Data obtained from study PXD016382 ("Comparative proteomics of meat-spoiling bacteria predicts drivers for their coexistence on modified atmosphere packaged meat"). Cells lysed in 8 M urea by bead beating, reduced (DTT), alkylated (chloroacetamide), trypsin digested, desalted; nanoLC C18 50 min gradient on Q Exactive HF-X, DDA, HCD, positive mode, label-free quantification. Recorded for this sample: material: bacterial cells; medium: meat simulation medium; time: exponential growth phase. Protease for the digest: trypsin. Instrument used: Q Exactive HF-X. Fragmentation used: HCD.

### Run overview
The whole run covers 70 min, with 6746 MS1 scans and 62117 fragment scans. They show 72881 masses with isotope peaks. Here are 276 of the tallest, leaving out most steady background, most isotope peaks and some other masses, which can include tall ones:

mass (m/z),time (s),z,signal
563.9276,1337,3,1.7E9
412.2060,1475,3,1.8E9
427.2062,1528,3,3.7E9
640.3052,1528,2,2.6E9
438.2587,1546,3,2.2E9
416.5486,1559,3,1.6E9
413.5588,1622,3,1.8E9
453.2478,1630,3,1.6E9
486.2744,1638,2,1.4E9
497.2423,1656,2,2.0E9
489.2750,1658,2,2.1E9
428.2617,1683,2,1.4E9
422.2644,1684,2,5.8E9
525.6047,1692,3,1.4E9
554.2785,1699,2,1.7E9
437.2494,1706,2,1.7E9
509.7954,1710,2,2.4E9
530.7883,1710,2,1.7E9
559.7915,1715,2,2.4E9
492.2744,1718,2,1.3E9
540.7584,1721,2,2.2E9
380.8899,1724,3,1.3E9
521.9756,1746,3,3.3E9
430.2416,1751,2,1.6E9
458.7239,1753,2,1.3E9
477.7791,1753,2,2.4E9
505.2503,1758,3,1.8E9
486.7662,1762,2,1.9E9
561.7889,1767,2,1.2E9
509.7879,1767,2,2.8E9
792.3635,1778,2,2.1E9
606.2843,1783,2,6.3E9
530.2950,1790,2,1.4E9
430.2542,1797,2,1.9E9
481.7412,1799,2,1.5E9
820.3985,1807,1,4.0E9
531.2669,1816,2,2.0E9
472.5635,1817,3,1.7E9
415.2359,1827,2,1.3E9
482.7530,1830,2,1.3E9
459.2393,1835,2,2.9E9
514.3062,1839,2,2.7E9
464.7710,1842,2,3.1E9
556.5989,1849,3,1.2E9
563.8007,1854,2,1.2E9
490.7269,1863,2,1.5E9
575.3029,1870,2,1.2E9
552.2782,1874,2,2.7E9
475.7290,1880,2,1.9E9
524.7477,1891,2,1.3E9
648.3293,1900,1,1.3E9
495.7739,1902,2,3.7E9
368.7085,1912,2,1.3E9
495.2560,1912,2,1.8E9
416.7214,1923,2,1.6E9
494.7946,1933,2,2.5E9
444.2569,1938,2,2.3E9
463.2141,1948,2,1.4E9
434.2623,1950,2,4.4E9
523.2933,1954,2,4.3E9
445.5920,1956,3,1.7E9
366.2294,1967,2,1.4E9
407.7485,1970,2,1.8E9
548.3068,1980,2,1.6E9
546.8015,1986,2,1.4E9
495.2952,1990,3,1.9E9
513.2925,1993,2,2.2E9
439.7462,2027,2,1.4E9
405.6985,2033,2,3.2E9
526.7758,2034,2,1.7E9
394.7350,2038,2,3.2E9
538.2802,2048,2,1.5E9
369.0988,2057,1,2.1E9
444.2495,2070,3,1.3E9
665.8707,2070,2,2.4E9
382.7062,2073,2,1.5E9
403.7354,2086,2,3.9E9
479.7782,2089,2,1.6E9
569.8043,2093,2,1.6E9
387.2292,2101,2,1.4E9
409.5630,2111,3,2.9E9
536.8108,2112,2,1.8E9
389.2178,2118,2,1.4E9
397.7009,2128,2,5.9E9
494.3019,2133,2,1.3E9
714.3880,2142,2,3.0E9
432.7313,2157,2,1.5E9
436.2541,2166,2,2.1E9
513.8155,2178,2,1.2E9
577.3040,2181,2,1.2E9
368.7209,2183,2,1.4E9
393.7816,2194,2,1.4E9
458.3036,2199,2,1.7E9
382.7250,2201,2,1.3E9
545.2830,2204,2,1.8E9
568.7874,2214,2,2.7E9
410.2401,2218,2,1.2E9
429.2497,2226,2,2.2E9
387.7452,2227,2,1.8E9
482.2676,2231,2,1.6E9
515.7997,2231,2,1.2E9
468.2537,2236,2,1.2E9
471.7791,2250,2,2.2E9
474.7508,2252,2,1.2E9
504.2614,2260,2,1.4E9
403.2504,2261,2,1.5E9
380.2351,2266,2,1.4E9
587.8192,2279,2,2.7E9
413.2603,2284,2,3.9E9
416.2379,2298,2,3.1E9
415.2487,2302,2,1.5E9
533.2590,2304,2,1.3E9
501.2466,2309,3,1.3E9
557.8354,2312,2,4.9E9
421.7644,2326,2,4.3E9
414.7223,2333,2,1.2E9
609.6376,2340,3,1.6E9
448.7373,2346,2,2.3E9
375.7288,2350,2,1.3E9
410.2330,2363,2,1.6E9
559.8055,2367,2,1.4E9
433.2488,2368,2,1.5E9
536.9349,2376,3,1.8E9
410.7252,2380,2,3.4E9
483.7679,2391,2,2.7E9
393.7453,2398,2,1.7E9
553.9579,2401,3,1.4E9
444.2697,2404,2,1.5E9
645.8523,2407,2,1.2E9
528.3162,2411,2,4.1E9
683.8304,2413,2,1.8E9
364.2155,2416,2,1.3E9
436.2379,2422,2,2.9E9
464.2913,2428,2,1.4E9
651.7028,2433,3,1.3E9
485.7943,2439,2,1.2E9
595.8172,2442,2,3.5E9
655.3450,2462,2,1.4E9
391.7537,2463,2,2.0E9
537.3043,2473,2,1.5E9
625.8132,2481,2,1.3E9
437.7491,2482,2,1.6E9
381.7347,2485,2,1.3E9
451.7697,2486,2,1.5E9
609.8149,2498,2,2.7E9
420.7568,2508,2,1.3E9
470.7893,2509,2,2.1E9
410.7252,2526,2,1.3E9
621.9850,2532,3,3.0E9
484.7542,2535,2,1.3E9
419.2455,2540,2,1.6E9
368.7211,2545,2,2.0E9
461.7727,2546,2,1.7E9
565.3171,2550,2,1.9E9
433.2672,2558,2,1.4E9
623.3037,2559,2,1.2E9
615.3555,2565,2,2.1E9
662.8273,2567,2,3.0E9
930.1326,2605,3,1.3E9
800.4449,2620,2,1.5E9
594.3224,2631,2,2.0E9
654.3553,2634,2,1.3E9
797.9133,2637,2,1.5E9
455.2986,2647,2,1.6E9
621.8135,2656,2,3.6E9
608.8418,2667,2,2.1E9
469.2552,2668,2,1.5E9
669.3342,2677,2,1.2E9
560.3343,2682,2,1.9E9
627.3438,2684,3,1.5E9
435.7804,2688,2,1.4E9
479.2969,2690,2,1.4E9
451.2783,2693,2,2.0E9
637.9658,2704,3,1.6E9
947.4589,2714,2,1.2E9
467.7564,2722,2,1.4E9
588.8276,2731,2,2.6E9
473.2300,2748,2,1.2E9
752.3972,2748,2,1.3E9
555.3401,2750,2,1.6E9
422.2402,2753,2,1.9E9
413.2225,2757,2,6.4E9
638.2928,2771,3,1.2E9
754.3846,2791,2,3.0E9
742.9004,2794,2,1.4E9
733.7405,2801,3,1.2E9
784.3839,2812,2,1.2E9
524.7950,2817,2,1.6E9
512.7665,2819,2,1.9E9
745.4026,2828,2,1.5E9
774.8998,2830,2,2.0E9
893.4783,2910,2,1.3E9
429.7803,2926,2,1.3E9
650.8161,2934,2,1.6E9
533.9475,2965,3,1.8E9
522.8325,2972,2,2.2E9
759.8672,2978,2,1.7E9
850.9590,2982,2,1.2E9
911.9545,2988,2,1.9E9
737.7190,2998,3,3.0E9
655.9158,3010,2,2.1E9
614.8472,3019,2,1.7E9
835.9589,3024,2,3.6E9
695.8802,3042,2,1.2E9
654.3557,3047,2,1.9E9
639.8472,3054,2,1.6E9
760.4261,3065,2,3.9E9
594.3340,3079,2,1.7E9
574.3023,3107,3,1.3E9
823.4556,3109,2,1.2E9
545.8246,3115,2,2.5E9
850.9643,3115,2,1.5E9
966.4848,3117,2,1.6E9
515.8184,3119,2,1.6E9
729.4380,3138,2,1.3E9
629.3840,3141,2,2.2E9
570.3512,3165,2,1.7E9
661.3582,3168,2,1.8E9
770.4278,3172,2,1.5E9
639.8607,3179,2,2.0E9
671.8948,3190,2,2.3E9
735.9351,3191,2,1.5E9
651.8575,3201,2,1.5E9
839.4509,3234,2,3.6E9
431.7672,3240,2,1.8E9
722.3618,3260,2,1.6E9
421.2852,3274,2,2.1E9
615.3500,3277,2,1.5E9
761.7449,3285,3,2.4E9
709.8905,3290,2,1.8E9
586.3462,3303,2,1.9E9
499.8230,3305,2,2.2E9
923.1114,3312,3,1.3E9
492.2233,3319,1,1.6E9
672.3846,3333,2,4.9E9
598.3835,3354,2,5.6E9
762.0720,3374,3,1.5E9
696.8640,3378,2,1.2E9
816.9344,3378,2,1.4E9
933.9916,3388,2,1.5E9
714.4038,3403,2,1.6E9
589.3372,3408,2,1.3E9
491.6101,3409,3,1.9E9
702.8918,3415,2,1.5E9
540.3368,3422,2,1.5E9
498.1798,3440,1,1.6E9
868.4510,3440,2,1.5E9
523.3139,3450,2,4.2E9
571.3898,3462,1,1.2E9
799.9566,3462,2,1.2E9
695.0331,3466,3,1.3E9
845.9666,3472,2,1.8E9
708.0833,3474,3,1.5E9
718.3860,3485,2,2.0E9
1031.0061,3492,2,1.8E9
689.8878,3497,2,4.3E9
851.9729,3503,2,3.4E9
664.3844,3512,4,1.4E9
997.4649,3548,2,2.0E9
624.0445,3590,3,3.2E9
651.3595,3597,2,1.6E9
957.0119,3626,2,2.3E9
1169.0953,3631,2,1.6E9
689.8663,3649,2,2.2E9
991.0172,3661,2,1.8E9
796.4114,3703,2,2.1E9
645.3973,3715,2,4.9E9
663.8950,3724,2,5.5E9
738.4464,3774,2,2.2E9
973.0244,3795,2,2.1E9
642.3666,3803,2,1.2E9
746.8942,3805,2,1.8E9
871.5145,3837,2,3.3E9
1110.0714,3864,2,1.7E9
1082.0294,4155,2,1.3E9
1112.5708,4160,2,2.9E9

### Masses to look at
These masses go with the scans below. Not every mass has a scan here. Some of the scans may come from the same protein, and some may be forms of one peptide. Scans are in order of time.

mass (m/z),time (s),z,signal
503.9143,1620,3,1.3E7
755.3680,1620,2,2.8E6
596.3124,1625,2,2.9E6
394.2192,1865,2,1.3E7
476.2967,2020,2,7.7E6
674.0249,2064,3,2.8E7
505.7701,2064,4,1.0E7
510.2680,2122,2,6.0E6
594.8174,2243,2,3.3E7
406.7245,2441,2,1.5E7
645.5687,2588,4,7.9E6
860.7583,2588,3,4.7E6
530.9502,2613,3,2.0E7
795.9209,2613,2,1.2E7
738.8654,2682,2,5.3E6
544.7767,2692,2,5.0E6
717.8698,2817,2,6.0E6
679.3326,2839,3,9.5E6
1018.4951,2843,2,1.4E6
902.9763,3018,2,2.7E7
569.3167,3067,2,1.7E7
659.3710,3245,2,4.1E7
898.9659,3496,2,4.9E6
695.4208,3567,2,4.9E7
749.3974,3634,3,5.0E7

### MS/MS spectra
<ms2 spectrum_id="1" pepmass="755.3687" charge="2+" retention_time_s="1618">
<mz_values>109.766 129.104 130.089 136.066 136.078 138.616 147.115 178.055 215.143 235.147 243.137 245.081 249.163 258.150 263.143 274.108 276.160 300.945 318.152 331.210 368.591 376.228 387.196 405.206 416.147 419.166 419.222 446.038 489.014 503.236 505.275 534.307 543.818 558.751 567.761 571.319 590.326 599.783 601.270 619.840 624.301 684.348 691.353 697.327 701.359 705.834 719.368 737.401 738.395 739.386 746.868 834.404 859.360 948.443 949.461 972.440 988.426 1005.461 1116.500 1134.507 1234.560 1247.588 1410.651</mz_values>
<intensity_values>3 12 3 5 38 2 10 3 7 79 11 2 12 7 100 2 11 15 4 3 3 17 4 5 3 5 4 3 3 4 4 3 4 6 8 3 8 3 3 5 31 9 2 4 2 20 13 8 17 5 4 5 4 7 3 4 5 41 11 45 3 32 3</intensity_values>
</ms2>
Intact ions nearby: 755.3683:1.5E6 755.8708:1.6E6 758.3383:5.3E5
Likeliest peptide: VYIEGNDEGKEEK
Probability: 0.99
From: DNA topoisomerase 1 (topA, A0A5F0MYL4)
What each peak is: [(129.104, "y1-H2O"), (130.089, "y1-NH3"), (136.078, "immonium Y"), (147.115, "y1"), (215.143, "internal IE-CO"), (235.147, "a2"), (243.137, "internal IE"), (245.081, "internal DE"), (258.150, "y2-H2O"), (263.143, "b2"), (276.160, "y2"), (376.228, "b3"), (387.196, "y3-H2O"), (405.206, "y3"), (416.147, "internal EGND"), (503.236, "y9++"), (505.275, "b4"), (558.751, "y10-H2O++"), (567.761, "y10++"), (590.326, "y5"), (624.301, "y11++"), (697.327, "y12-NH3++"), (701.359, "y6-H2O"), (705.834, "y12++"), (719.368, "y6"), (834.404, "y7"), (948.443, "y8"), (988.426, "y9-NH3"), (1005.461, "y9"), (1116.500, "y10-H2O"), (1134.507, "y10"), (1247.588, "y11"), (1410.651, "y12")]

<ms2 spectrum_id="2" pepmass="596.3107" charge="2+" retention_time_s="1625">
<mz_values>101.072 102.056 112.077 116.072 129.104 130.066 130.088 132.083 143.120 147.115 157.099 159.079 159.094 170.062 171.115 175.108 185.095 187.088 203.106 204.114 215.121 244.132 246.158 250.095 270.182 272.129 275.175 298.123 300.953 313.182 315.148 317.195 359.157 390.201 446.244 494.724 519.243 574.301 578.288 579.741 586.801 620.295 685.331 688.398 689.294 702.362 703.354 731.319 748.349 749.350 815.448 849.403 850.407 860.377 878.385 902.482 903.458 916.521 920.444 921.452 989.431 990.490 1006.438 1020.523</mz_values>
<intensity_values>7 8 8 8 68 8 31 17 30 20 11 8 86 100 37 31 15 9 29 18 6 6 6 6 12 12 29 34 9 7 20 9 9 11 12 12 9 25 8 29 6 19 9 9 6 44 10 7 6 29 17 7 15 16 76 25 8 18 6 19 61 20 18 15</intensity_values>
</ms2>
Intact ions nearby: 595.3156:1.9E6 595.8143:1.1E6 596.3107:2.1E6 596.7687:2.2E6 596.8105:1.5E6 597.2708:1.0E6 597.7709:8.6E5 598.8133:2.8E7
Likeliest peptide: TTSSLQQEAAR
Probability: 0.99
From: DNA topoisomerase 1 (topA, A0A5F0MYL4)
What each peak is: [(101.072, "immonium Q"), (102.056, "immonium E"), (175.108, "a2"), (185.095, "b2-H2O"), (203.106, "b2"), (246.158, "y2"), (272.129, "b3-H2O"), (317.195, "y3"), (359.157, "b4-H2O"), (446.244, "y4"), (574.301, "y5"), (685.331, "y6-NH3"), (702.362, "y6"), (815.448, "y7"), (902.482, "y8")]

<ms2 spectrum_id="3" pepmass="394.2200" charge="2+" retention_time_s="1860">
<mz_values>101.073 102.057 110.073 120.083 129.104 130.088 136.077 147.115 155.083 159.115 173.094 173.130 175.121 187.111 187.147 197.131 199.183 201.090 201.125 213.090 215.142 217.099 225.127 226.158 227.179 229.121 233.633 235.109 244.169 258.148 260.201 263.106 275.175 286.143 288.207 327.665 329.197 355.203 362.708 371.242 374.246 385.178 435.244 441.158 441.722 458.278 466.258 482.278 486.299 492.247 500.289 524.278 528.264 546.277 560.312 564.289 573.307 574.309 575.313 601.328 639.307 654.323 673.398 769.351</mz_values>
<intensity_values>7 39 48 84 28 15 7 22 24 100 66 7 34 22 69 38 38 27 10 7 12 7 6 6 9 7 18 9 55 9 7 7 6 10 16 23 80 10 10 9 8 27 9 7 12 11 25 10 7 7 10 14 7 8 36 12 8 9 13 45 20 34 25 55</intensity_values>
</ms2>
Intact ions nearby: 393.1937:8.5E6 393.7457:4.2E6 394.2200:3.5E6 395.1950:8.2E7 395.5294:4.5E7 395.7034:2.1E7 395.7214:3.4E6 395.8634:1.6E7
Likeliest peptide: SVDIEPK
Probability: 0.98
From: DNA topoisomerase 1 (topA, A0A5F0MYL4)
What each peak is: [(102.057, "immonium E"), (129.104, "y1-H2O"), (130.088, "y1-NH3"), (147.115, "y1"), (159.115, "a2"), (187.111, "b2"), (226.158, "y2-H2O"), (244.169, "y2"), (355.203, "y3-H2O"), (486.299, "y4"), (601.328, "y5")]
Likely co-fragmented peptide: AETLDGMHPGR/3 at m/z 395.20, with y1 175.121, b2 201.090, y3 329.197, y4 466.258, y6 654.323, y7 769.351

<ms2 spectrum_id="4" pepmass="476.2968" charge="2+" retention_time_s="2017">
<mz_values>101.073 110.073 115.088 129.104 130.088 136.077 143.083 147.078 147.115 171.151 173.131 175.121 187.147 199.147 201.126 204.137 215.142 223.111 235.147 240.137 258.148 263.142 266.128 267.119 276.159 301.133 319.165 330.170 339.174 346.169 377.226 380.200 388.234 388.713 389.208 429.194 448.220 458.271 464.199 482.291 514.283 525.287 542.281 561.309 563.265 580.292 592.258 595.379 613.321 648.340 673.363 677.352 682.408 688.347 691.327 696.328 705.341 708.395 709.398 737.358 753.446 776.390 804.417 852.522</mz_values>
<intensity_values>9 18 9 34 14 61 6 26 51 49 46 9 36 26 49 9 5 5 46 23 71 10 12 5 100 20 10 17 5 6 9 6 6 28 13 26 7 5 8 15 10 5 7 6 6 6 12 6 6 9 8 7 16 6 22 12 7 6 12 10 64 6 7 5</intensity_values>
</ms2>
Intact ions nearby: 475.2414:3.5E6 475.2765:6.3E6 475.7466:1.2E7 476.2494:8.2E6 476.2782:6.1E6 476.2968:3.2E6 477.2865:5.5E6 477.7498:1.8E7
Likeliest peptide: VVASLGHIR
Probability: 0.99
From: DNA topoisomerase 1 (topA, A0A5F0MYL4)
What each peak is: [(110.073, "immonium H"), (171.151, "a2"), (175.121, "y1"), (199.147, "b2"), (377.226, "y7++"), (482.291, "y4"), (595.379, "y5"), (682.408, "y6"), (753.446, "y7"), (852.522, "y8")]

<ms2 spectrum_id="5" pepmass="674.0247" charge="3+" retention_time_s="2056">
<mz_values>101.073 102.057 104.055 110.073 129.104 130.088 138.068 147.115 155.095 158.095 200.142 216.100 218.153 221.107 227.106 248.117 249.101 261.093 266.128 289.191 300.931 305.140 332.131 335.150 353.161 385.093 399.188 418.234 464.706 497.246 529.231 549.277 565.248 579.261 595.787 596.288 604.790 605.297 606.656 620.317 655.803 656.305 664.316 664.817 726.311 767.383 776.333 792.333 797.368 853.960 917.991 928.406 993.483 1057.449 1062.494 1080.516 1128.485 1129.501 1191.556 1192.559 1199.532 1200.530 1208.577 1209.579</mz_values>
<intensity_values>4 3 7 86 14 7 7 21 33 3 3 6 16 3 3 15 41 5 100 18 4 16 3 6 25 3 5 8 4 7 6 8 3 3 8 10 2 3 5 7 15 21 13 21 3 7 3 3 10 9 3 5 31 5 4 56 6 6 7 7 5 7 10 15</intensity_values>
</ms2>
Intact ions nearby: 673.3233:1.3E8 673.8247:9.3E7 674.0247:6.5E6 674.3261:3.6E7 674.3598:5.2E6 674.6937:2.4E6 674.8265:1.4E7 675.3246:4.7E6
Likeliest peptide: NAQGAQDAHEAIRPSSVLR
Probability: 0.60
From: DNA topoisomerase 1 (topA, A0A5F0MYL4), if the peptide is right
What each peak is: [(110.073, "immonium H"), (158.095, "a2"), (353.161, "b4-H2O"), (853.960, "y16++"), (917.991, "y17++")]

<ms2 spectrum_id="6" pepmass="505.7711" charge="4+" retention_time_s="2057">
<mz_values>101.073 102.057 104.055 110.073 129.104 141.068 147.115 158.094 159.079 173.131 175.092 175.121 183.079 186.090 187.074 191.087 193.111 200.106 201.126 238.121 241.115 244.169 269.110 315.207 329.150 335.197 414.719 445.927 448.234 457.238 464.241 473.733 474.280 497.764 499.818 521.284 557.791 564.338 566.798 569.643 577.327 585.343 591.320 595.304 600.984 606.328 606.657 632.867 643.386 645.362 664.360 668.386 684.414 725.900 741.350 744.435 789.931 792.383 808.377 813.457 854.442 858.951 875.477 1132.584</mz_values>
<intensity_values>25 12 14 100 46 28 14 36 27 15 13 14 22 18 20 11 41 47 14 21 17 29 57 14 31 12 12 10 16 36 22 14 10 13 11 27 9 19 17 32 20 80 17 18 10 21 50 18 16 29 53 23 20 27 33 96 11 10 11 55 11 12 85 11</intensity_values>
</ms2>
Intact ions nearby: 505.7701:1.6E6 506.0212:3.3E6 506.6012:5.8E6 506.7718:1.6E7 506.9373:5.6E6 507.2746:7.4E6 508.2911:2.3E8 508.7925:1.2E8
Likeliest peptide: NAQGAQDAHEAIRPSSVLR
Probability: 0.99
From: DNA topoisomerase 1 (topA, A0A5F0MYL4)
What each peak is: [(101.073, "immonium Q"), (102.057, "immonium E"), (110.073, "immonium H"), (158.094, "a2"), (175.121, "y1"), (186.090, "b2"), (445.927, "y12+++"), (499.818, "y9++"), (564.338, "y10++"), (569.643, "y16+++"), (632.867, "y11++"), (668.386, "y12++"), (725.900, "y13++"), (789.931, "y14++")]
Likely co-fragmented peptide: GEAKPEELSIETSK/3 at m/z 506.60, with y1 147.115, b2 187.074, y3 335.197, y4 464.241, y5 577.327, y6 664.360, b7 741.350, b8 854.442, y10 1132.584

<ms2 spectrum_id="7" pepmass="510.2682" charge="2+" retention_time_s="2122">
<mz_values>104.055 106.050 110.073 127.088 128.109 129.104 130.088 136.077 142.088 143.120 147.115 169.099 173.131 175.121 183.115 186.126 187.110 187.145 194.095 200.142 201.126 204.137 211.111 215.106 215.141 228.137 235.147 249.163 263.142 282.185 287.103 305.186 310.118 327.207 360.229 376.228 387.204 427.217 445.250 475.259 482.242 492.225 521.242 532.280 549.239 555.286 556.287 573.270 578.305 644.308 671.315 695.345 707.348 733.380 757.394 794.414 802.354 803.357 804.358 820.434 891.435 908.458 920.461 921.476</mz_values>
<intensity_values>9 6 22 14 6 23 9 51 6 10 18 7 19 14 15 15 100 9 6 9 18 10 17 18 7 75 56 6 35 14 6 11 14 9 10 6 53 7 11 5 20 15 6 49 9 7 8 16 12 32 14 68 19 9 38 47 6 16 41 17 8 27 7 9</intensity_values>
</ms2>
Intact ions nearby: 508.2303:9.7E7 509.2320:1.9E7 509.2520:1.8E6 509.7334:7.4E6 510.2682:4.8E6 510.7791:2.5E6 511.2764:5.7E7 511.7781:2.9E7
Likeliest peptide: VYLAADPDR
Probability: 0.99
From: DNA topoisomerase 1 (topA, A0A5F0MYL4)
What each peak is: [(136.077, "immonium Y"), (175.121, "y1"), (235.147, "a2"), (263.142, "b2"), (376.228, "b3"), (387.204, "y3"), (573.270, "y5"), (644.308, "y6"), (757.394, "y7"), (920.461, "y8")]

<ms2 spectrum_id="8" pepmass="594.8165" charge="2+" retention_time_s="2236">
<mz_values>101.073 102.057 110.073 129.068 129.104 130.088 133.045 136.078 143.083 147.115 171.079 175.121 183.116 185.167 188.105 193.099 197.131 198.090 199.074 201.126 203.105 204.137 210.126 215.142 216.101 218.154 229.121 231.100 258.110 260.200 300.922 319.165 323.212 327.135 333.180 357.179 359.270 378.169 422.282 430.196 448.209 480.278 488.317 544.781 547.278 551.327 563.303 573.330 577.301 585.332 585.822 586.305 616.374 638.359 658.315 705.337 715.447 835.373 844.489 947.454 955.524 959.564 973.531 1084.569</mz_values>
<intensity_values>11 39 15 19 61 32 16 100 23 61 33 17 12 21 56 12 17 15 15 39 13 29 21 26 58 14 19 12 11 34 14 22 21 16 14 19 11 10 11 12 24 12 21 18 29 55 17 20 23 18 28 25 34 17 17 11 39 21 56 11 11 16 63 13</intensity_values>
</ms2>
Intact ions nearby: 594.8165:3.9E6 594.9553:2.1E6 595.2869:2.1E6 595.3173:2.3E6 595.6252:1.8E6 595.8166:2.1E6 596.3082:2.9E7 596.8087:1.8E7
Likeliest peptide: NTEEVQEVIK
Probability: 0.99
From: DNA topoisomerase 1 (topA, A0A5F0MYL4)
What each peak is: [(101.073, "immonium Q"), (102.057, "immonium E"), (129.104, "y1-H2O"), (130.088, "y1-NH3"), (147.115, "y1"), (188.105, "a2"), (198.090, "b2-H2O"), (199.074, "b2-NH3"), (216.101, "b2"), (260.200, "y2"), (327.135, "b3-H2O"), (357.179, "internal EVQ"), (359.270, "y3"), (488.317, "y4"), (586.305, "precursor-NH3++"), (616.374, "y5"), (715.447, "y6"), (844.489, "y7"), (955.524, "y8-H2O"), (973.531, "y8")]

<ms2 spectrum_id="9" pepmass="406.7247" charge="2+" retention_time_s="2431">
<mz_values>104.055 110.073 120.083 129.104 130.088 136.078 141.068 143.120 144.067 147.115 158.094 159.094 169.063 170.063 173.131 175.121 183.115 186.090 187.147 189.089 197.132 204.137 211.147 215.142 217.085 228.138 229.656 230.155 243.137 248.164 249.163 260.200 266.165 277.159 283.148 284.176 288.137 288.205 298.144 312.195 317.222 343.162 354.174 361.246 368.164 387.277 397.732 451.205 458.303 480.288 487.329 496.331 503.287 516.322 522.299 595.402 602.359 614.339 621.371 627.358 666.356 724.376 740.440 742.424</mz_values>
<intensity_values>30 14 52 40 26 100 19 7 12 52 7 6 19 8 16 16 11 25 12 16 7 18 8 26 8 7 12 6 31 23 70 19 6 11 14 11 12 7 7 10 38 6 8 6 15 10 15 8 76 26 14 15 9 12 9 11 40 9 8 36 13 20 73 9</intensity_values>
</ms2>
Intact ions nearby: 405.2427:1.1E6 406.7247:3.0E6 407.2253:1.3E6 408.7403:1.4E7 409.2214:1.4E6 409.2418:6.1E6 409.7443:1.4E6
Likeliest peptide: ANFYGLK
Probability: 0.95
From: DNA topoisomerase 1 (topA, A0A5F0MYL4)
What each peak is: [(120.083, "immonium F"), (129.104, "y1-H2O"), (130.088, "y1-NH3"), (136.078, "immonium Y"), (147.115, "y1"), (158.094, "a2"), (169.063, "b2-NH3"), (186.090, "b2"), (260.200, "y2"), (317.222, "y3"), (368.164, "internal FYG"), (480.288, "y4"), (627.358, "y5"), (724.376, "y6-NH3")]

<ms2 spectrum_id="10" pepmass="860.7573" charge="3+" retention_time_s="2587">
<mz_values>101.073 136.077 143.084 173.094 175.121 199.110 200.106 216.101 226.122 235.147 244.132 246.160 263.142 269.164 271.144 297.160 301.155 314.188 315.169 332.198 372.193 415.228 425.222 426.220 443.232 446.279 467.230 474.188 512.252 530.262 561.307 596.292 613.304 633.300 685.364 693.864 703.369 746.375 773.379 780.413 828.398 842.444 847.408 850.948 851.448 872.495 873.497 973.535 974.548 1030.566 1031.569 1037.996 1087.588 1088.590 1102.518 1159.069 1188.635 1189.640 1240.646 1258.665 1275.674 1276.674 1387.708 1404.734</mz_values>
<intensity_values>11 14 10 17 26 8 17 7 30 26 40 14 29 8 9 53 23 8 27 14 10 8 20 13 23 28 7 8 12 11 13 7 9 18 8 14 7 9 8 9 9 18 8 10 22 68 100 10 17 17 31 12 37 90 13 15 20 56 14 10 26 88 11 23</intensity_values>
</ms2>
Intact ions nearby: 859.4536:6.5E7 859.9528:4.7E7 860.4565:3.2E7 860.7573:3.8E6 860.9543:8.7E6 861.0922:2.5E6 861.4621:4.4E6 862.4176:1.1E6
Likeliest peptide: VYIEGNDEGKEEKDNILPEMEK isolated at M+1
Probability: 0.60
From: DNA topoisomerase 1 (topA, A0A5F0MYL4), if the peptide is right
What each peak is: [(136.077, "immonium Y"), (235.147, "a2"), (263.142, "b2"), (633.300, "y5"), (842.444, "y7-NH3"), (1037.996, "y18++"), (1102.518, "y19++"), (1159.069, "y20++")]

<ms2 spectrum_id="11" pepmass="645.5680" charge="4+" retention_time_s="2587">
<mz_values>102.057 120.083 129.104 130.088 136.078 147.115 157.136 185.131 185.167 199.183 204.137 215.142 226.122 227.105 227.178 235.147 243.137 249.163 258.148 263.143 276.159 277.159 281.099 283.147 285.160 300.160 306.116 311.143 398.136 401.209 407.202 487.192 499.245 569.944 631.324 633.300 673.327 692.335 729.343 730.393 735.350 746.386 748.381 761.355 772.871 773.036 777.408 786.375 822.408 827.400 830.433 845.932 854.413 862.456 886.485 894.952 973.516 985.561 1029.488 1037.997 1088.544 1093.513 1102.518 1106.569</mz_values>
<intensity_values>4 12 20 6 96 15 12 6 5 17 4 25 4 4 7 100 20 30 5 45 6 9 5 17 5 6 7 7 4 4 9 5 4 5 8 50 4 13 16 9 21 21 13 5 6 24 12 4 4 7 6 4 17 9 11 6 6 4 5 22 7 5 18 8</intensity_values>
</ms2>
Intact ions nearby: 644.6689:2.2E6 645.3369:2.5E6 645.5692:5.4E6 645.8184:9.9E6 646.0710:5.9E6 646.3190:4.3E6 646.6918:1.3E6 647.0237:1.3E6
Compared with scan 1, this peptide measures about 1069.52 Da heavier. Recurring here: that scan's b2, y1 and y2. Shifted by that mass, divided by the ion's charge: scan 1's y9++ to 1037.997 (y18++ here), y10++ to 1102.518 (y19++ here).
Likeliest peptide: VYIEGNDEGKEEKDNILPEMEK
Probability: 0.99
From: DNA topoisomerase 1 (topA, A0A5F0MYL4)
What each peak is: [(102.057, "immonium E"), (129.104, "y1-H2O"), (130.088, "y1-NH3"), (136.078, "immonium Y"), (147.115, "y1"), (199.183, "internal IL-CO"), (215.142, "internal IE-CO"), (227.105, "internal PE"), (227.178, "internal IL"), (235.147, "a2"), (243.137, "internal IE"), (249.163, "internal YI-CO"), (258.148, "y2-H2O"), (263.143, "b2"), (276.159, "y2"), (277.159, "internal YI"), (300.160, "internal IEG"), (407.202, "y3"), (487.192, "internal PEME"), (633.300, "y5"), (673.327, "y17+++"), (692.335, "y18+++"), (735.350, "y19+++"), (746.386, "y6"), (827.400, "y21+++"), (830.433, "y14++"), (894.952, "y15++"), (973.516, "y8"), (1029.488, "y18-NH3++"), (1037.997, "y18++"), (1088.544, "y9"), (1093.513, "y19-H2O++"), (1102.518, "y19++")]

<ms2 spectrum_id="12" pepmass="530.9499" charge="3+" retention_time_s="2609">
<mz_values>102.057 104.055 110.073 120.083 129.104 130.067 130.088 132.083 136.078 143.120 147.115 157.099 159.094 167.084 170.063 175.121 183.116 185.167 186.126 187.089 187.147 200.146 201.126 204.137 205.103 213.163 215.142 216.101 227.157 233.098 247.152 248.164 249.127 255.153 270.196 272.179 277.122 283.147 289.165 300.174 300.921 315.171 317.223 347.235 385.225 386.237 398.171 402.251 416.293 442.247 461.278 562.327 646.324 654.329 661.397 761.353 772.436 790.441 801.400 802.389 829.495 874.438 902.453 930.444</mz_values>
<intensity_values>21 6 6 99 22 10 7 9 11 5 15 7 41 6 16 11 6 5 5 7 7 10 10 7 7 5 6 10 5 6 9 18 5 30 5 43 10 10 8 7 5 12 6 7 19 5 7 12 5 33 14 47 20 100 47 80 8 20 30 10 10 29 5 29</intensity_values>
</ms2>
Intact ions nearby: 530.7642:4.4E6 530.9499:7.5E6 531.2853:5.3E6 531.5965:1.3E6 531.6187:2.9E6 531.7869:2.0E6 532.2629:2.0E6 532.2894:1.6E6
Likeliest peptide: RLDGPDFEVTNVTK
Probability: 0.99
From: DNA topoisomerase 1 (topA, A0A5F0MYL4)
What each peak is: [(102.057, "immonium E"), (120.083, "immonium F"), (129.104, "y1-H2O"), (130.088, "y1-NH3"), (147.115, "y1"), (183.116, "internal VT-H2O"), (201.126, "internal VT"), (216.101, "internal TN"), (248.164, "y2"), (249.127, "internal FE-CO"), (270.196, "b2"), (277.122, "internal FE"), (315.171, "internal VTN"), (347.235, "y3"), (385.225, "b3"), (442.247, "b4"), (461.278, "y4"), (562.327, "y5"), (654.329, "b6"), (661.397, "y6"), (772.436, "y7-H2O"), (790.441, "y7"), (801.400, "b7"), (902.453, "a8"), (930.444, "b8")]
Likely co-fragmented peptide: WLDDEINR/2 at m/z 530.76, with y1 175.121, y2 289.165, b2 300.174, y3 402.251, y5 646.324, y6 761.353, y7 874.438

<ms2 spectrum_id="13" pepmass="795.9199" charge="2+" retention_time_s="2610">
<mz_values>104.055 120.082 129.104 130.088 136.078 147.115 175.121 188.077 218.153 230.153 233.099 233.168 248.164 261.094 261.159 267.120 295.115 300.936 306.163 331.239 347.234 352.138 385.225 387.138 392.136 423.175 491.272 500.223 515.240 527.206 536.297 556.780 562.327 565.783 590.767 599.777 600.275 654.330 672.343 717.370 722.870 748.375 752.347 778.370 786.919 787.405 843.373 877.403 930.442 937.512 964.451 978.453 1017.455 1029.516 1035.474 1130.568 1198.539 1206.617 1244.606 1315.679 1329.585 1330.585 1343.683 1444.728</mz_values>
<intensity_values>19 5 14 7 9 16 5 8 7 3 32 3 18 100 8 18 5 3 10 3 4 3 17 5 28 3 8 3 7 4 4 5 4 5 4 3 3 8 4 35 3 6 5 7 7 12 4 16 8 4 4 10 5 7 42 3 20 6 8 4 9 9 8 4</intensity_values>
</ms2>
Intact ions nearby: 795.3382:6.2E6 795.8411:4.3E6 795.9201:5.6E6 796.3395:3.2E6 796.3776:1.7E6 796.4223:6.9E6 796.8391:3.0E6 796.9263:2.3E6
Same neutral mass as scan 12, at another charge and at about the same time. The peaks in common include that scan's b3, b6, b8, y1, y2, y3 and y5.
Likeliest peptide: RLDGPDFEVTNVTK
Probability: 0.99
From: DNA topoisomerase 1 (topA, A0A5F0MYL4)
What each peak is: [(120.082, "immonium F"), (129.104, "y1-H2O"), (130.088, "y1-NH3"), (147.115, "y1"), (230.153, "y2-H2O"), (248.164, "y2"), (347.234, "y3"), (385.225, "b3"), (556.780, "b10-H2O++"), (562.327, "y5"), (565.783, "b10++"), (654.330, "b6"), (672.343, "b12++"), (722.870, "b13++"), (786.919, "precursor-H2O++"), (787.405, "precursor-NH3++"), (930.442, "b8"), (937.512, "y8"), (1029.516, "b9"), (1130.568, "b10"), (1206.617, "y11"), (1244.606, "b11"), (1315.679, "a12"), (1343.683, "b12"), (1444.728, "b13")]
Likely co-fragmented peptide: MEMYGTC(cam)PEC(cam)LAK/2 at m/z 795.34, with y2 218.153, b2 261.094, y3 331.239, b3 392.136, y4 491.272, y6 717.370, y7 877.403, y8 978.453, y9 1035.474, y10 1198.539, y11 1329.585

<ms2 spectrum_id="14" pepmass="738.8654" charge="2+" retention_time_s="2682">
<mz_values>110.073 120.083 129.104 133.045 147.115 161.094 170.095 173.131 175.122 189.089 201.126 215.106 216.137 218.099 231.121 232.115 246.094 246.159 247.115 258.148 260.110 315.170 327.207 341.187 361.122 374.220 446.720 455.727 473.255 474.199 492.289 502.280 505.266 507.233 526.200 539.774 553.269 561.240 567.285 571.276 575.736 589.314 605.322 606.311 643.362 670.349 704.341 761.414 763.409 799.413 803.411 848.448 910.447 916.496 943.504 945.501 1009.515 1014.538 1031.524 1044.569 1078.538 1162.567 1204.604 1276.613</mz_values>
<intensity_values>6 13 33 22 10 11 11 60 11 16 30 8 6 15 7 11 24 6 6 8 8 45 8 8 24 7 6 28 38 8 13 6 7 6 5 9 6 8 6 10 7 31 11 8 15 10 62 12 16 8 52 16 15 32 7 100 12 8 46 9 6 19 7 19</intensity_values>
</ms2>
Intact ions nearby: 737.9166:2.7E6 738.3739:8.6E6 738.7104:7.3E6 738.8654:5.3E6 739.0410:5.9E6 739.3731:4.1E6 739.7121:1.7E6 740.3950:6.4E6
Likeliest peptide: SINMDLVDSQQAR
Probability: 0.90
From: DNA topoisomerase 1 (topA, A0A5F0MYL4)
What each peak is: [(173.131, "a2"), (175.122, "y1"), (201.126, "b2"), (246.159, "y2"), (315.170, "b3"), (361.122, "internal NMD"), (374.220, "y3"), (502.280, "y4"), (561.240, "b5"), (589.314, "y5"), (704.341, "y6"), (803.411, "y7"), (916.496, "y8"), (1031.524, "y9"), (1162.567, "y10"), (1276.613, "y11")]
Likely co-fragmented peptide: TSSKPYVM(ox)VC(cam)VPSGVTEVEK/3 at m/z 738.38, with y1 147.115, b2 189.089, y5 605.322, y7 761.414, b7 763.409, y8 848.448, b8 910.447, y9 945.501, b9 1009.515, y10 1044.569, y11 1204.604

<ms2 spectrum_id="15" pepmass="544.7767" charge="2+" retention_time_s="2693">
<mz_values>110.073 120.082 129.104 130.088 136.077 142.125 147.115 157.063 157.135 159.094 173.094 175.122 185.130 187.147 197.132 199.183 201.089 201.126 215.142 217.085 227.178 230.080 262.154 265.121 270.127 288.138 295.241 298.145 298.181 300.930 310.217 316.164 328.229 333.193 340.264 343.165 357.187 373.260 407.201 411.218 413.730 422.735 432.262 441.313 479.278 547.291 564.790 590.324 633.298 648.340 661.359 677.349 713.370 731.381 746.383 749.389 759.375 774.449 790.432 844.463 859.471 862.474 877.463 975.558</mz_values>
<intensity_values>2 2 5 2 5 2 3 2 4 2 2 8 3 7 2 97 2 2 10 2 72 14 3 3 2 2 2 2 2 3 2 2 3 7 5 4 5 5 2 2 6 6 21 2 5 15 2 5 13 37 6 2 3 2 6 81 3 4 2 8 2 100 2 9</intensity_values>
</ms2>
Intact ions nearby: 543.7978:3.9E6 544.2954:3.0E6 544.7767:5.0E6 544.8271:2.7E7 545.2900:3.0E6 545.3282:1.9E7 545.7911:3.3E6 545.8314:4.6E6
Against scan 11, this peptide measures about 1490.70 Da lighter. The peaks in common include scan 11's y1, y3, y5 and y6.
Likeliest peptide: DNILPEMEK
Probability: 0.75
From: DNA topoisomerase 1 (topA, A0A5F0MYL4), if the peptide is right
What each peak is: [(129.104, "y1-H2O"), (130.088, "y1-NH3"), (147.115, "y1"), (230.080, "b2"), (343.165, "b3"), (407.201, "y3"), (633.298, "y5"), (746.383, "y6"), (859.471, "y7")]
Likely co-fragmented peptide: LLLTTDVASR/2 at m/z 544.83, with y1 175.122, b2 227.178, y2 262.154, y3 333.193, b3 340.264, y4 432.262, b4 441.313, y5 547.291, y6 648.340, y7 749.389, y8 862.474, y9 975.558

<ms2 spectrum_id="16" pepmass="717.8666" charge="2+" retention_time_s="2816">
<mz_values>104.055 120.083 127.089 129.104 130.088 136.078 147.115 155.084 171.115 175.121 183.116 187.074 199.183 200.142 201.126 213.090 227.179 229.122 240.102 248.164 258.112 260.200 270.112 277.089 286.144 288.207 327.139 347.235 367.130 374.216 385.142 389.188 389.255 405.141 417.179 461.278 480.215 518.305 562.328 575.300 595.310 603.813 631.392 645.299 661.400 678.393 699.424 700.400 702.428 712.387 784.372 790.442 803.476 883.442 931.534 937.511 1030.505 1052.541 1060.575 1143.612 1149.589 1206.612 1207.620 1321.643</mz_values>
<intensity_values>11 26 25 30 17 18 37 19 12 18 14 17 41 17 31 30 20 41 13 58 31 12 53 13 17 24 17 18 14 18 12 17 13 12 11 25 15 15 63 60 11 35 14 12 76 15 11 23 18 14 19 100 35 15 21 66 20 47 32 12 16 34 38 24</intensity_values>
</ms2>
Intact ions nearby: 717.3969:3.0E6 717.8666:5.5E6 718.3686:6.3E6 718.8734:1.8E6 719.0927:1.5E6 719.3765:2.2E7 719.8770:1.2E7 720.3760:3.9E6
Relative to scan 13, the neutral mass is about 156.11 Da lighter. Recurring here: that scan's y1, y2, y3, y5, y8 and y11. Moved by the same mass: scan 13's b3 to 229.122 (b2 here).
Likeliest peptide: LDGPDFEVTNVTK
Probability: 0.99
From: DNA topoisomerase 1 (topA, A0A5F0MYL4)
What each peak is: [(120.083, "immonium F"), (127.089, "internal GP-CO"), (129.104, "y1-H2O"), (130.088, "y1-NH3"), (147.115, "y1"), (155.084, "internal GP"), (201.126, "a2"), (213.090, "internal PD"), (229.122, "b2"), (248.164, "y2"), (270.112, "internal DGP"), (286.144, "b3"), (347.235, "y3"), (385.142, "internal DGPD"), (461.278, "y4"), (480.215, "b5-H2O"), (562.328, "y5"), (575.300, "y10++"), (603.813, "y11++"), (645.299, "b6"), (661.400, "y6"), (790.442, "y7"), (937.511, "y8"), (1052.541, "y9"), (1149.589, "y10"), (1206.612, "y11"), (1207.620, "y11 isotope"), (1321.643, "y12")]

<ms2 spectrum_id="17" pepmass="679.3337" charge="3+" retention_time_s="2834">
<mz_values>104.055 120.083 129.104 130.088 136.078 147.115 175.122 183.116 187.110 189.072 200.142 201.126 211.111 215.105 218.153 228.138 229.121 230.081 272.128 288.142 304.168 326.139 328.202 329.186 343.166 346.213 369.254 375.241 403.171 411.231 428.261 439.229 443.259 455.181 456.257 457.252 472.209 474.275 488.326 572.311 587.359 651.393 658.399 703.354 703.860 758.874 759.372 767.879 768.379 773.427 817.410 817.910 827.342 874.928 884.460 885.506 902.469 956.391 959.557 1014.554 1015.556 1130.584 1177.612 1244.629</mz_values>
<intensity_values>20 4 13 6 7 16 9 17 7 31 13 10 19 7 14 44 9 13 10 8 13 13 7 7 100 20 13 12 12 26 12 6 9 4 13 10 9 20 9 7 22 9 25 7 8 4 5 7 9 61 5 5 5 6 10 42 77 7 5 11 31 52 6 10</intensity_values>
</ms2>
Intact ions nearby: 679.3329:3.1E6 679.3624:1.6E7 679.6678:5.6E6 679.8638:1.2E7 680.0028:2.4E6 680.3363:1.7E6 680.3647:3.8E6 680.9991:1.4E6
Likeliest peptide: MGVDVENNYEPHYISIR
Probability: 0.99
From: DNA topoisomerase 1 (topA, A0A5F0MYL4)
What each peak is: [(104.055, "immonium M"), (136.078, "immonium Y"), (175.122, "y1"), (189.072, "b2"), (272.128, "internal GVD"), (288.142, "b3"), (375.241, "y3"), (403.171, "b4"), (443.259, "y7++"), (488.326, "y4"), (651.393, "y5"), (703.354, "y11++"), (703.860, "y11++ isotope"), (758.874, "y12-H2O++"), (759.372, "y12-NH3++"), (767.879, "y12++"), (768.379, "y12++ isotope"), (817.410, "y13++"), (817.910, "y13++ isotope"), (874.928, "y14++"), (885.506, "y7"), (1014.554, "y8"), (1177.612, "y9")]
Likely co-fragmented peptide: LNDLEDALQQAK/2 at m/z 679.36, with y1 147.115, y2 218.153, b2 228.138, b3 343.166, y3 346.213, y4 474.275, y5 587.359, y6 658.399, y7 773.427, y8 902.469, y9 1015.556, y10 1130.584, y11 1244.629

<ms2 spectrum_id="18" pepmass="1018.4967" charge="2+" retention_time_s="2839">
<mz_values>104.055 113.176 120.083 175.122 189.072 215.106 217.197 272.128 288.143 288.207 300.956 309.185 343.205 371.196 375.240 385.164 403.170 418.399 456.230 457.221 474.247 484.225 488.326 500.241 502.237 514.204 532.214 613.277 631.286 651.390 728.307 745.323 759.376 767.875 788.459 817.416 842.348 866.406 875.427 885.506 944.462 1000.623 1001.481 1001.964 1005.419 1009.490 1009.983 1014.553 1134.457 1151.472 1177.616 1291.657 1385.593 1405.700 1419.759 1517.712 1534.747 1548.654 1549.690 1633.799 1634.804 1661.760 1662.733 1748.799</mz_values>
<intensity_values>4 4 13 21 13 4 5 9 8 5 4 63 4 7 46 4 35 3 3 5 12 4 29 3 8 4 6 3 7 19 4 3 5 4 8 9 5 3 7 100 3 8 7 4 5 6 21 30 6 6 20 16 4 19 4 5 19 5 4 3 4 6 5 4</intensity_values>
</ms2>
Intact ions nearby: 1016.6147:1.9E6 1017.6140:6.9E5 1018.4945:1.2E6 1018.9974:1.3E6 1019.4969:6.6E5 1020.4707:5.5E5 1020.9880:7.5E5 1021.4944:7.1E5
Same neutral mass as scan 17, in a different charge state and at about the same time. Recurring here: that scan's y3, y4, y5, y7, y8, y9, y12++ and y13++.
Likeliest peptide: MGVDVENNYEPHYISIR
Probability: 0.99
From: DNA topoisomerase 1 (topA, A0A5F0MYL4)
What each peak is: [(104.055, "immonium M"), (175.122, "y1"), (189.072, "b2"), (215.106, "internal VD"), (272.128, "internal GVD"), (288.143, "b3"), (288.207, "y2"), (371.196, "internal GVDV"), (375.240, "y3"), (385.164, "b4-H2O"), (403.170, "b4"), (474.247, "a5"), (484.225, "b5-H2O"), (488.326, "y4"), (502.237, "b5"), (613.277, "b6-H2O"), (631.286, "b6"), (651.390, "y5"), (728.307, "b7-NH3"), (745.323, "b7"), (759.376, "y12-NH3++"), (767.875, "y12++"), (788.459, "y6"), (817.416, "y13++"), (842.348, "b8-NH3"), (866.406, "y14-NH3++"), (885.506, "y7"), (944.462, "y16-NH3++"), (1005.419, "b9-NH3"), (1009.490, "precursor-H2O++"), (1009.983, "precursor-NH3++"), (1014.553, "y8"), (1134.457, "b10-NH3"), (1151.472, "b10"), (1177.616, "y9"), (1291.657, "y10"), (1385.593, "b12"), (1405.700, "y11"), (1517.712, "y12-NH3"), (1534.747, "y12"), (1548.654, "b13"), (1633.799, "y13"), (1634.804, "y13 isotope"), (1661.760, "b14"), (1748.799, "b15")]

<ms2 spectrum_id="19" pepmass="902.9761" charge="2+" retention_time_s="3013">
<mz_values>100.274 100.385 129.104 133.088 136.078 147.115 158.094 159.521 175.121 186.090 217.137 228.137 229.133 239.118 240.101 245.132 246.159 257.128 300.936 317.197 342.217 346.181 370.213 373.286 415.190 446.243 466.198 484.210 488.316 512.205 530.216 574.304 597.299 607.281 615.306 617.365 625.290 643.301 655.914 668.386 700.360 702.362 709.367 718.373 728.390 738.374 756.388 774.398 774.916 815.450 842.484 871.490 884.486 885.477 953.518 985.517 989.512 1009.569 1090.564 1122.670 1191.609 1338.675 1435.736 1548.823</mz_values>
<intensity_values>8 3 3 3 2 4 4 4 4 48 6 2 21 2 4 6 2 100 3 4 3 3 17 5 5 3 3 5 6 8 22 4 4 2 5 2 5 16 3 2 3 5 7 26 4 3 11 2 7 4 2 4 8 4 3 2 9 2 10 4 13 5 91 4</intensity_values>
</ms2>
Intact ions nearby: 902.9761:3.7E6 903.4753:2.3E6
Compared with scan 2, the neutral mass is about 613.33 Da heavier. The peaks in common include scan 2's y2, y3, y4, y5, y6 and y7.
Likeliest peptide: NAALPFTTSSLQQEAAR
Probability: 0.99
From: DNA topoisomerase 1 (topA, A0A5F0MYL4)
What each peak is: [(158.094, "a2"), (175.121, "y1"), (186.090, "b2"), (217.137, "internal PF-CO"), (229.133, "a3"), (239.118, "b3-H2O"), (240.101, "b3-NH3"), (245.132, "internal PF"), (246.159, "y2"), (257.128, "b3"), (317.197, "y3"), (342.217, "a4"), (346.181, "internal PFT"), (370.213, "b4"), (446.243, "y4"), (574.304, "y5"), (702.362, "y6"), (709.367, "y13-H2O++"), (718.373, "y13++"), (774.916, "y14++"), (815.450, "y7"), (989.512, "y9"), (1090.564, "y10"), (1191.609, "y11"), (1338.675, "y12"), (1435.736, "y13"), (1548.823, "y14")]

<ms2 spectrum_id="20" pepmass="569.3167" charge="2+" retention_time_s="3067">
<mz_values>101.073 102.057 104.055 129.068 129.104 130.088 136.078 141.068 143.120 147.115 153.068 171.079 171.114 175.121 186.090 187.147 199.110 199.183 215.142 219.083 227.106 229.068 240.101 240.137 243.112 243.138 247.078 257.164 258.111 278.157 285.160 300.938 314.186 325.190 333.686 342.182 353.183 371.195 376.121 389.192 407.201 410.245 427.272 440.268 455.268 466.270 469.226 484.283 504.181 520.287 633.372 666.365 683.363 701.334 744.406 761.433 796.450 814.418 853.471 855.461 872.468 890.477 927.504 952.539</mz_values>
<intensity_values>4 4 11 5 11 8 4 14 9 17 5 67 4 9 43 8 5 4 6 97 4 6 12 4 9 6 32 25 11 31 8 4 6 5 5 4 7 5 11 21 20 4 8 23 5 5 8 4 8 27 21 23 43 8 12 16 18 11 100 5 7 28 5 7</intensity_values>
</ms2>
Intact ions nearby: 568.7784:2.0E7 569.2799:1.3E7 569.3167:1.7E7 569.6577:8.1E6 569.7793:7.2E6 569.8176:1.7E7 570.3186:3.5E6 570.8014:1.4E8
Likeliest peptide: GGAVGLITYMR
Probability: 0.99
From: DNA topoisomerase 1 (topA, A0A5F0MYL4)
What each peak is: [(104.055, "immonium M"), (136.078, "immonium Y"), (175.121, "y1"), (186.090, "b3"), (257.164, "a4"), (285.160, "b4"), (314.186, "a5"), (342.182, "b5"), (427.272, "a6"), (455.268, "b6"), (469.226, "y3"), (683.363, "y5"), (796.450, "y6"), (853.471, "y7"), (952.539, "y8")]
Likely co-fragmented peptide: DMEQIIEMK/2 at m/z 568.78, with y1 147.115, b2 247.078, y2 278.157, b3 376.121, y3 407.201, b4 504.181, y4 520.287, y5 633.372, y6 761.433, y7 890.477

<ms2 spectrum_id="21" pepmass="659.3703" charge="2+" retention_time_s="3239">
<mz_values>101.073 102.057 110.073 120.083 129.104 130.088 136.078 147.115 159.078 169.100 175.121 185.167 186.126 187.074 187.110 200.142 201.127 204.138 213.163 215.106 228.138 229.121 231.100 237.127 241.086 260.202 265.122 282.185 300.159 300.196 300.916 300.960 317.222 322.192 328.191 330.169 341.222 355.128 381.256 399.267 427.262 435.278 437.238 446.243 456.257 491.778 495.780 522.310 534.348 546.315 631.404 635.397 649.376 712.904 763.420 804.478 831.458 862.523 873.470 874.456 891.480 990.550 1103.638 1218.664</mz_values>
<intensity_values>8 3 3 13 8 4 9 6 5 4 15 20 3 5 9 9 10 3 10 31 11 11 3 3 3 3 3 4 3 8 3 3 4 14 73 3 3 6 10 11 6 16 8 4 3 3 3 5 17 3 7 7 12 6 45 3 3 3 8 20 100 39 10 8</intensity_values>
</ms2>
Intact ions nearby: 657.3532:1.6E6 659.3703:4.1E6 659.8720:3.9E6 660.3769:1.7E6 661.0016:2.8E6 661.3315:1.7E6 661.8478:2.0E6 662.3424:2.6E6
Likeliest peptide: VDLVQNDVLFR
Probability: 0.99
From: DNA topoisomerase 1 (topA, A0A5F0MYL4)
What each peak is: [(101.073, "immonium Q"), (120.083, "immonium F"), (175.121, "y1"), (185.167, "internal LV-CO"), (187.110, "a2"), (200.142, "internal VQ-CO"), (201.127, "internal DL-CO"), (213.163, "internal LV"), (215.106, "b2"), (228.138, "internal VQ"), (229.121, "internal DL"), (300.196, "a3"), (322.192, "y2"), (328.191, "b3"), (341.222, "internal LVQ"), (399.267, "a4"), (427.262, "b4"), (435.278, "y3"), (437.238, "y7-H2O++"), (446.243, "y7++"), (495.780, "y8++"), (534.348, "y4"), (649.376, "y5"), (763.420, "y6"), (873.470, "y7-H2O"), (874.456, "y7-NH3"), (891.480, "y7"), (990.550, "y8"), (1103.638, "y9"), (1218.664, "y10")]

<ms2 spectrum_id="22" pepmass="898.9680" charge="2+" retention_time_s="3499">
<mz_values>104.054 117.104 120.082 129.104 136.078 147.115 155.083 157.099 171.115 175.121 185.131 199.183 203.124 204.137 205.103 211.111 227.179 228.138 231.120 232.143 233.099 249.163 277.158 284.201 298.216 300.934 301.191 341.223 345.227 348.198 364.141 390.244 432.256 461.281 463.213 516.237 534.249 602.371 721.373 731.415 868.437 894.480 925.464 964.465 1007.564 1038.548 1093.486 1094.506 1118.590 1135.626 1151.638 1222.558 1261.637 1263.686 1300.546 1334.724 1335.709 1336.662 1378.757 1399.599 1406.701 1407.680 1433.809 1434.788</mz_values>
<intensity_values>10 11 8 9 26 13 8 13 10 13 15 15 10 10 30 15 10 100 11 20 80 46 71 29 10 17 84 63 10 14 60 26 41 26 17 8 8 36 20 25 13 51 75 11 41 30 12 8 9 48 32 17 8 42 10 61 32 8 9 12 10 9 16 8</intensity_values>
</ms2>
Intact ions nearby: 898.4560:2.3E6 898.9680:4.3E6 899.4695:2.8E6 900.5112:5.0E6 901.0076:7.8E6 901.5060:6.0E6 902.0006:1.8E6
Likeliest peptide: TMMVAQQLYEGISLGR
Probability: 0.99
From: DNA topoisomerase 1 (topA, A0A5F0MYL4)
What each peak is: [(104.054, "immonium M"), (136.078, "immonium Y"), (175.121, "y1"), (205.103, "a2"), (232.143, "y2"), (233.099, "b2"), (345.227, "y3"), (364.141, "b3"), (463.213, "b4"), (516.237, "b5-H2O"), (534.249, "b5"), (602.371, "y6"), (731.415, "y7"), (894.480, "y8"), (1007.564, "y9"), (1118.590, "y10-NH3"), (1135.626, "y10"), (1263.686, "y11"), (1334.724, "y12")]
Likely co-fragmented peptide: YLIAIEEGNFDVMPGK/2 at m/z 898.46, with y1 147.115, y2 204.137, b2 277.158, y3 301.191, b3 390.244, b4 461.281, y9 964.465, y11 1222.558

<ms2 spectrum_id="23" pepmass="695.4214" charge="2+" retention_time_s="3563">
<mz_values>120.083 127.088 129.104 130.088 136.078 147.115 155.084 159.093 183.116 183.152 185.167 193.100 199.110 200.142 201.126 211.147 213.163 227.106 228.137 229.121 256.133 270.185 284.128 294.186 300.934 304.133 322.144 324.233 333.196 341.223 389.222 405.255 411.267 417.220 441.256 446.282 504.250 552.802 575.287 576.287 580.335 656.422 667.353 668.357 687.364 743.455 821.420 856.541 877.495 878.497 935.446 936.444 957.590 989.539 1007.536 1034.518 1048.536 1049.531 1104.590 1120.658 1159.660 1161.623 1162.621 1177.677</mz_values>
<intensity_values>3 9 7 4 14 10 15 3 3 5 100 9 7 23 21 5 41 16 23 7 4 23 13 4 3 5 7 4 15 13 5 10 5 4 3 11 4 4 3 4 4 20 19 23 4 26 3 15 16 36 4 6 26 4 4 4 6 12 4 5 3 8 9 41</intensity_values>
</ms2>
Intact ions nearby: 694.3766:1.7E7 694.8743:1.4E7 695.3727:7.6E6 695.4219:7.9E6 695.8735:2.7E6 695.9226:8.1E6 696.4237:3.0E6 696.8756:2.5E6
Likeliest peptide: LVGYTISPILWK
Probability: 0.99
From: DNA topoisomerase 1 (topA, A0A5F0MYL4)
What each peak is: [(129.104, "y1-H2O"), (130.088, "y1-NH3"), (136.078, "immonium Y"), (147.115, "y1"), (159.093, "immonium W"), (183.116, "internal IS-H2O"), (183.152, "internal PI-CO"), (185.167, "a2"), (201.126, "internal IS"), (211.147, "internal PI"), (213.163, "b2"), (270.185, "b3"), (304.133, "internal GYT-H2O"), (322.144, "internal GYT"), (324.233, "internal PIL"), (333.196, "y2"), (411.267, "internal ISPI"), (446.282, "y3"), (580.335, "y10-H2O++"), (656.422, "y5"), (743.455, "y6"), (856.541, "y7"), (957.590, "y8"), (1120.658, "y9"), (1159.660, "y10-H2O"), (1177.677, "y10")]

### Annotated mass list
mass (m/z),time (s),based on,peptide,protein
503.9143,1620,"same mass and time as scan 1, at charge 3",VYIEGNDEGKEEK,topA
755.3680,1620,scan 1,VYIEGNDEGKEEK,topA
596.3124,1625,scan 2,TTSSLQQEAAR,topA
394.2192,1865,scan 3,SVDIEPK,topA
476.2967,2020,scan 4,VVASLGHIR,topA
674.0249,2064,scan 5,NAQGAQDAHEAIRPSSVLR (uncertain),"topA, if the peptide is right"
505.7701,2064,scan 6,NAQGAQDAHEAIRPSSVLR,topA
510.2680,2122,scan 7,VYLAADPDR,topA
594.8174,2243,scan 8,NTEEVQEVIK,topA
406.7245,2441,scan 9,ANFYGLK,topA
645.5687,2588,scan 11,VYIEGNDEGKEEKDNILPEMEK,topA
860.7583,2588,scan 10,VYIEGNDEGKEEKDNILPEMEK isolated at M+1 (uncertain),"topA, if the peptide is right"
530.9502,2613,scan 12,RLDGPDFEVTNVTK,topA
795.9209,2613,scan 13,RLDGPDFEVTNVTK,topA
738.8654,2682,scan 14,SINMDLVDSQQAR,topA
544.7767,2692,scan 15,DNILPEMEK (uncertain),"topA, if the peptide is right"
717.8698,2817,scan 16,LDGPDFEVTNVTK,topA
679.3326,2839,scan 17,MGVDVENNYEPHYISIR,topA
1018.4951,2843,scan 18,MGVDVENNYEPHYISIR,topA
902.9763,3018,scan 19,NAALPFTTSSLQQEAAR,topA
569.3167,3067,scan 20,GGAVGLITYMR,topA
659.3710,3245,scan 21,VDLVQNDVLFR,topA
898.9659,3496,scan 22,TMMVAQQLYEGISLGR,topA
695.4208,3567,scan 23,LVGYTISPILWK,topA
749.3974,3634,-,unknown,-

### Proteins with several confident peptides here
- Scans 1, 2, 3, 4, 6, 7, 8, 9, 11, 12, 13, 14, 16, 17, 18, 19, 20, 21, 22 and 23: 18 peptides of DNA topoisomerase 1 (topA, A0A5F0MYL4). These scans cover residues 28-36, 43-59, 78-86, 128-140, 146-157, 207-213, 221-244, 250-266, 275-301, 337-355, 394-404, 418-439 and 445-451 of its 692 residues. Scans 5, 10 and 15 may belong here too.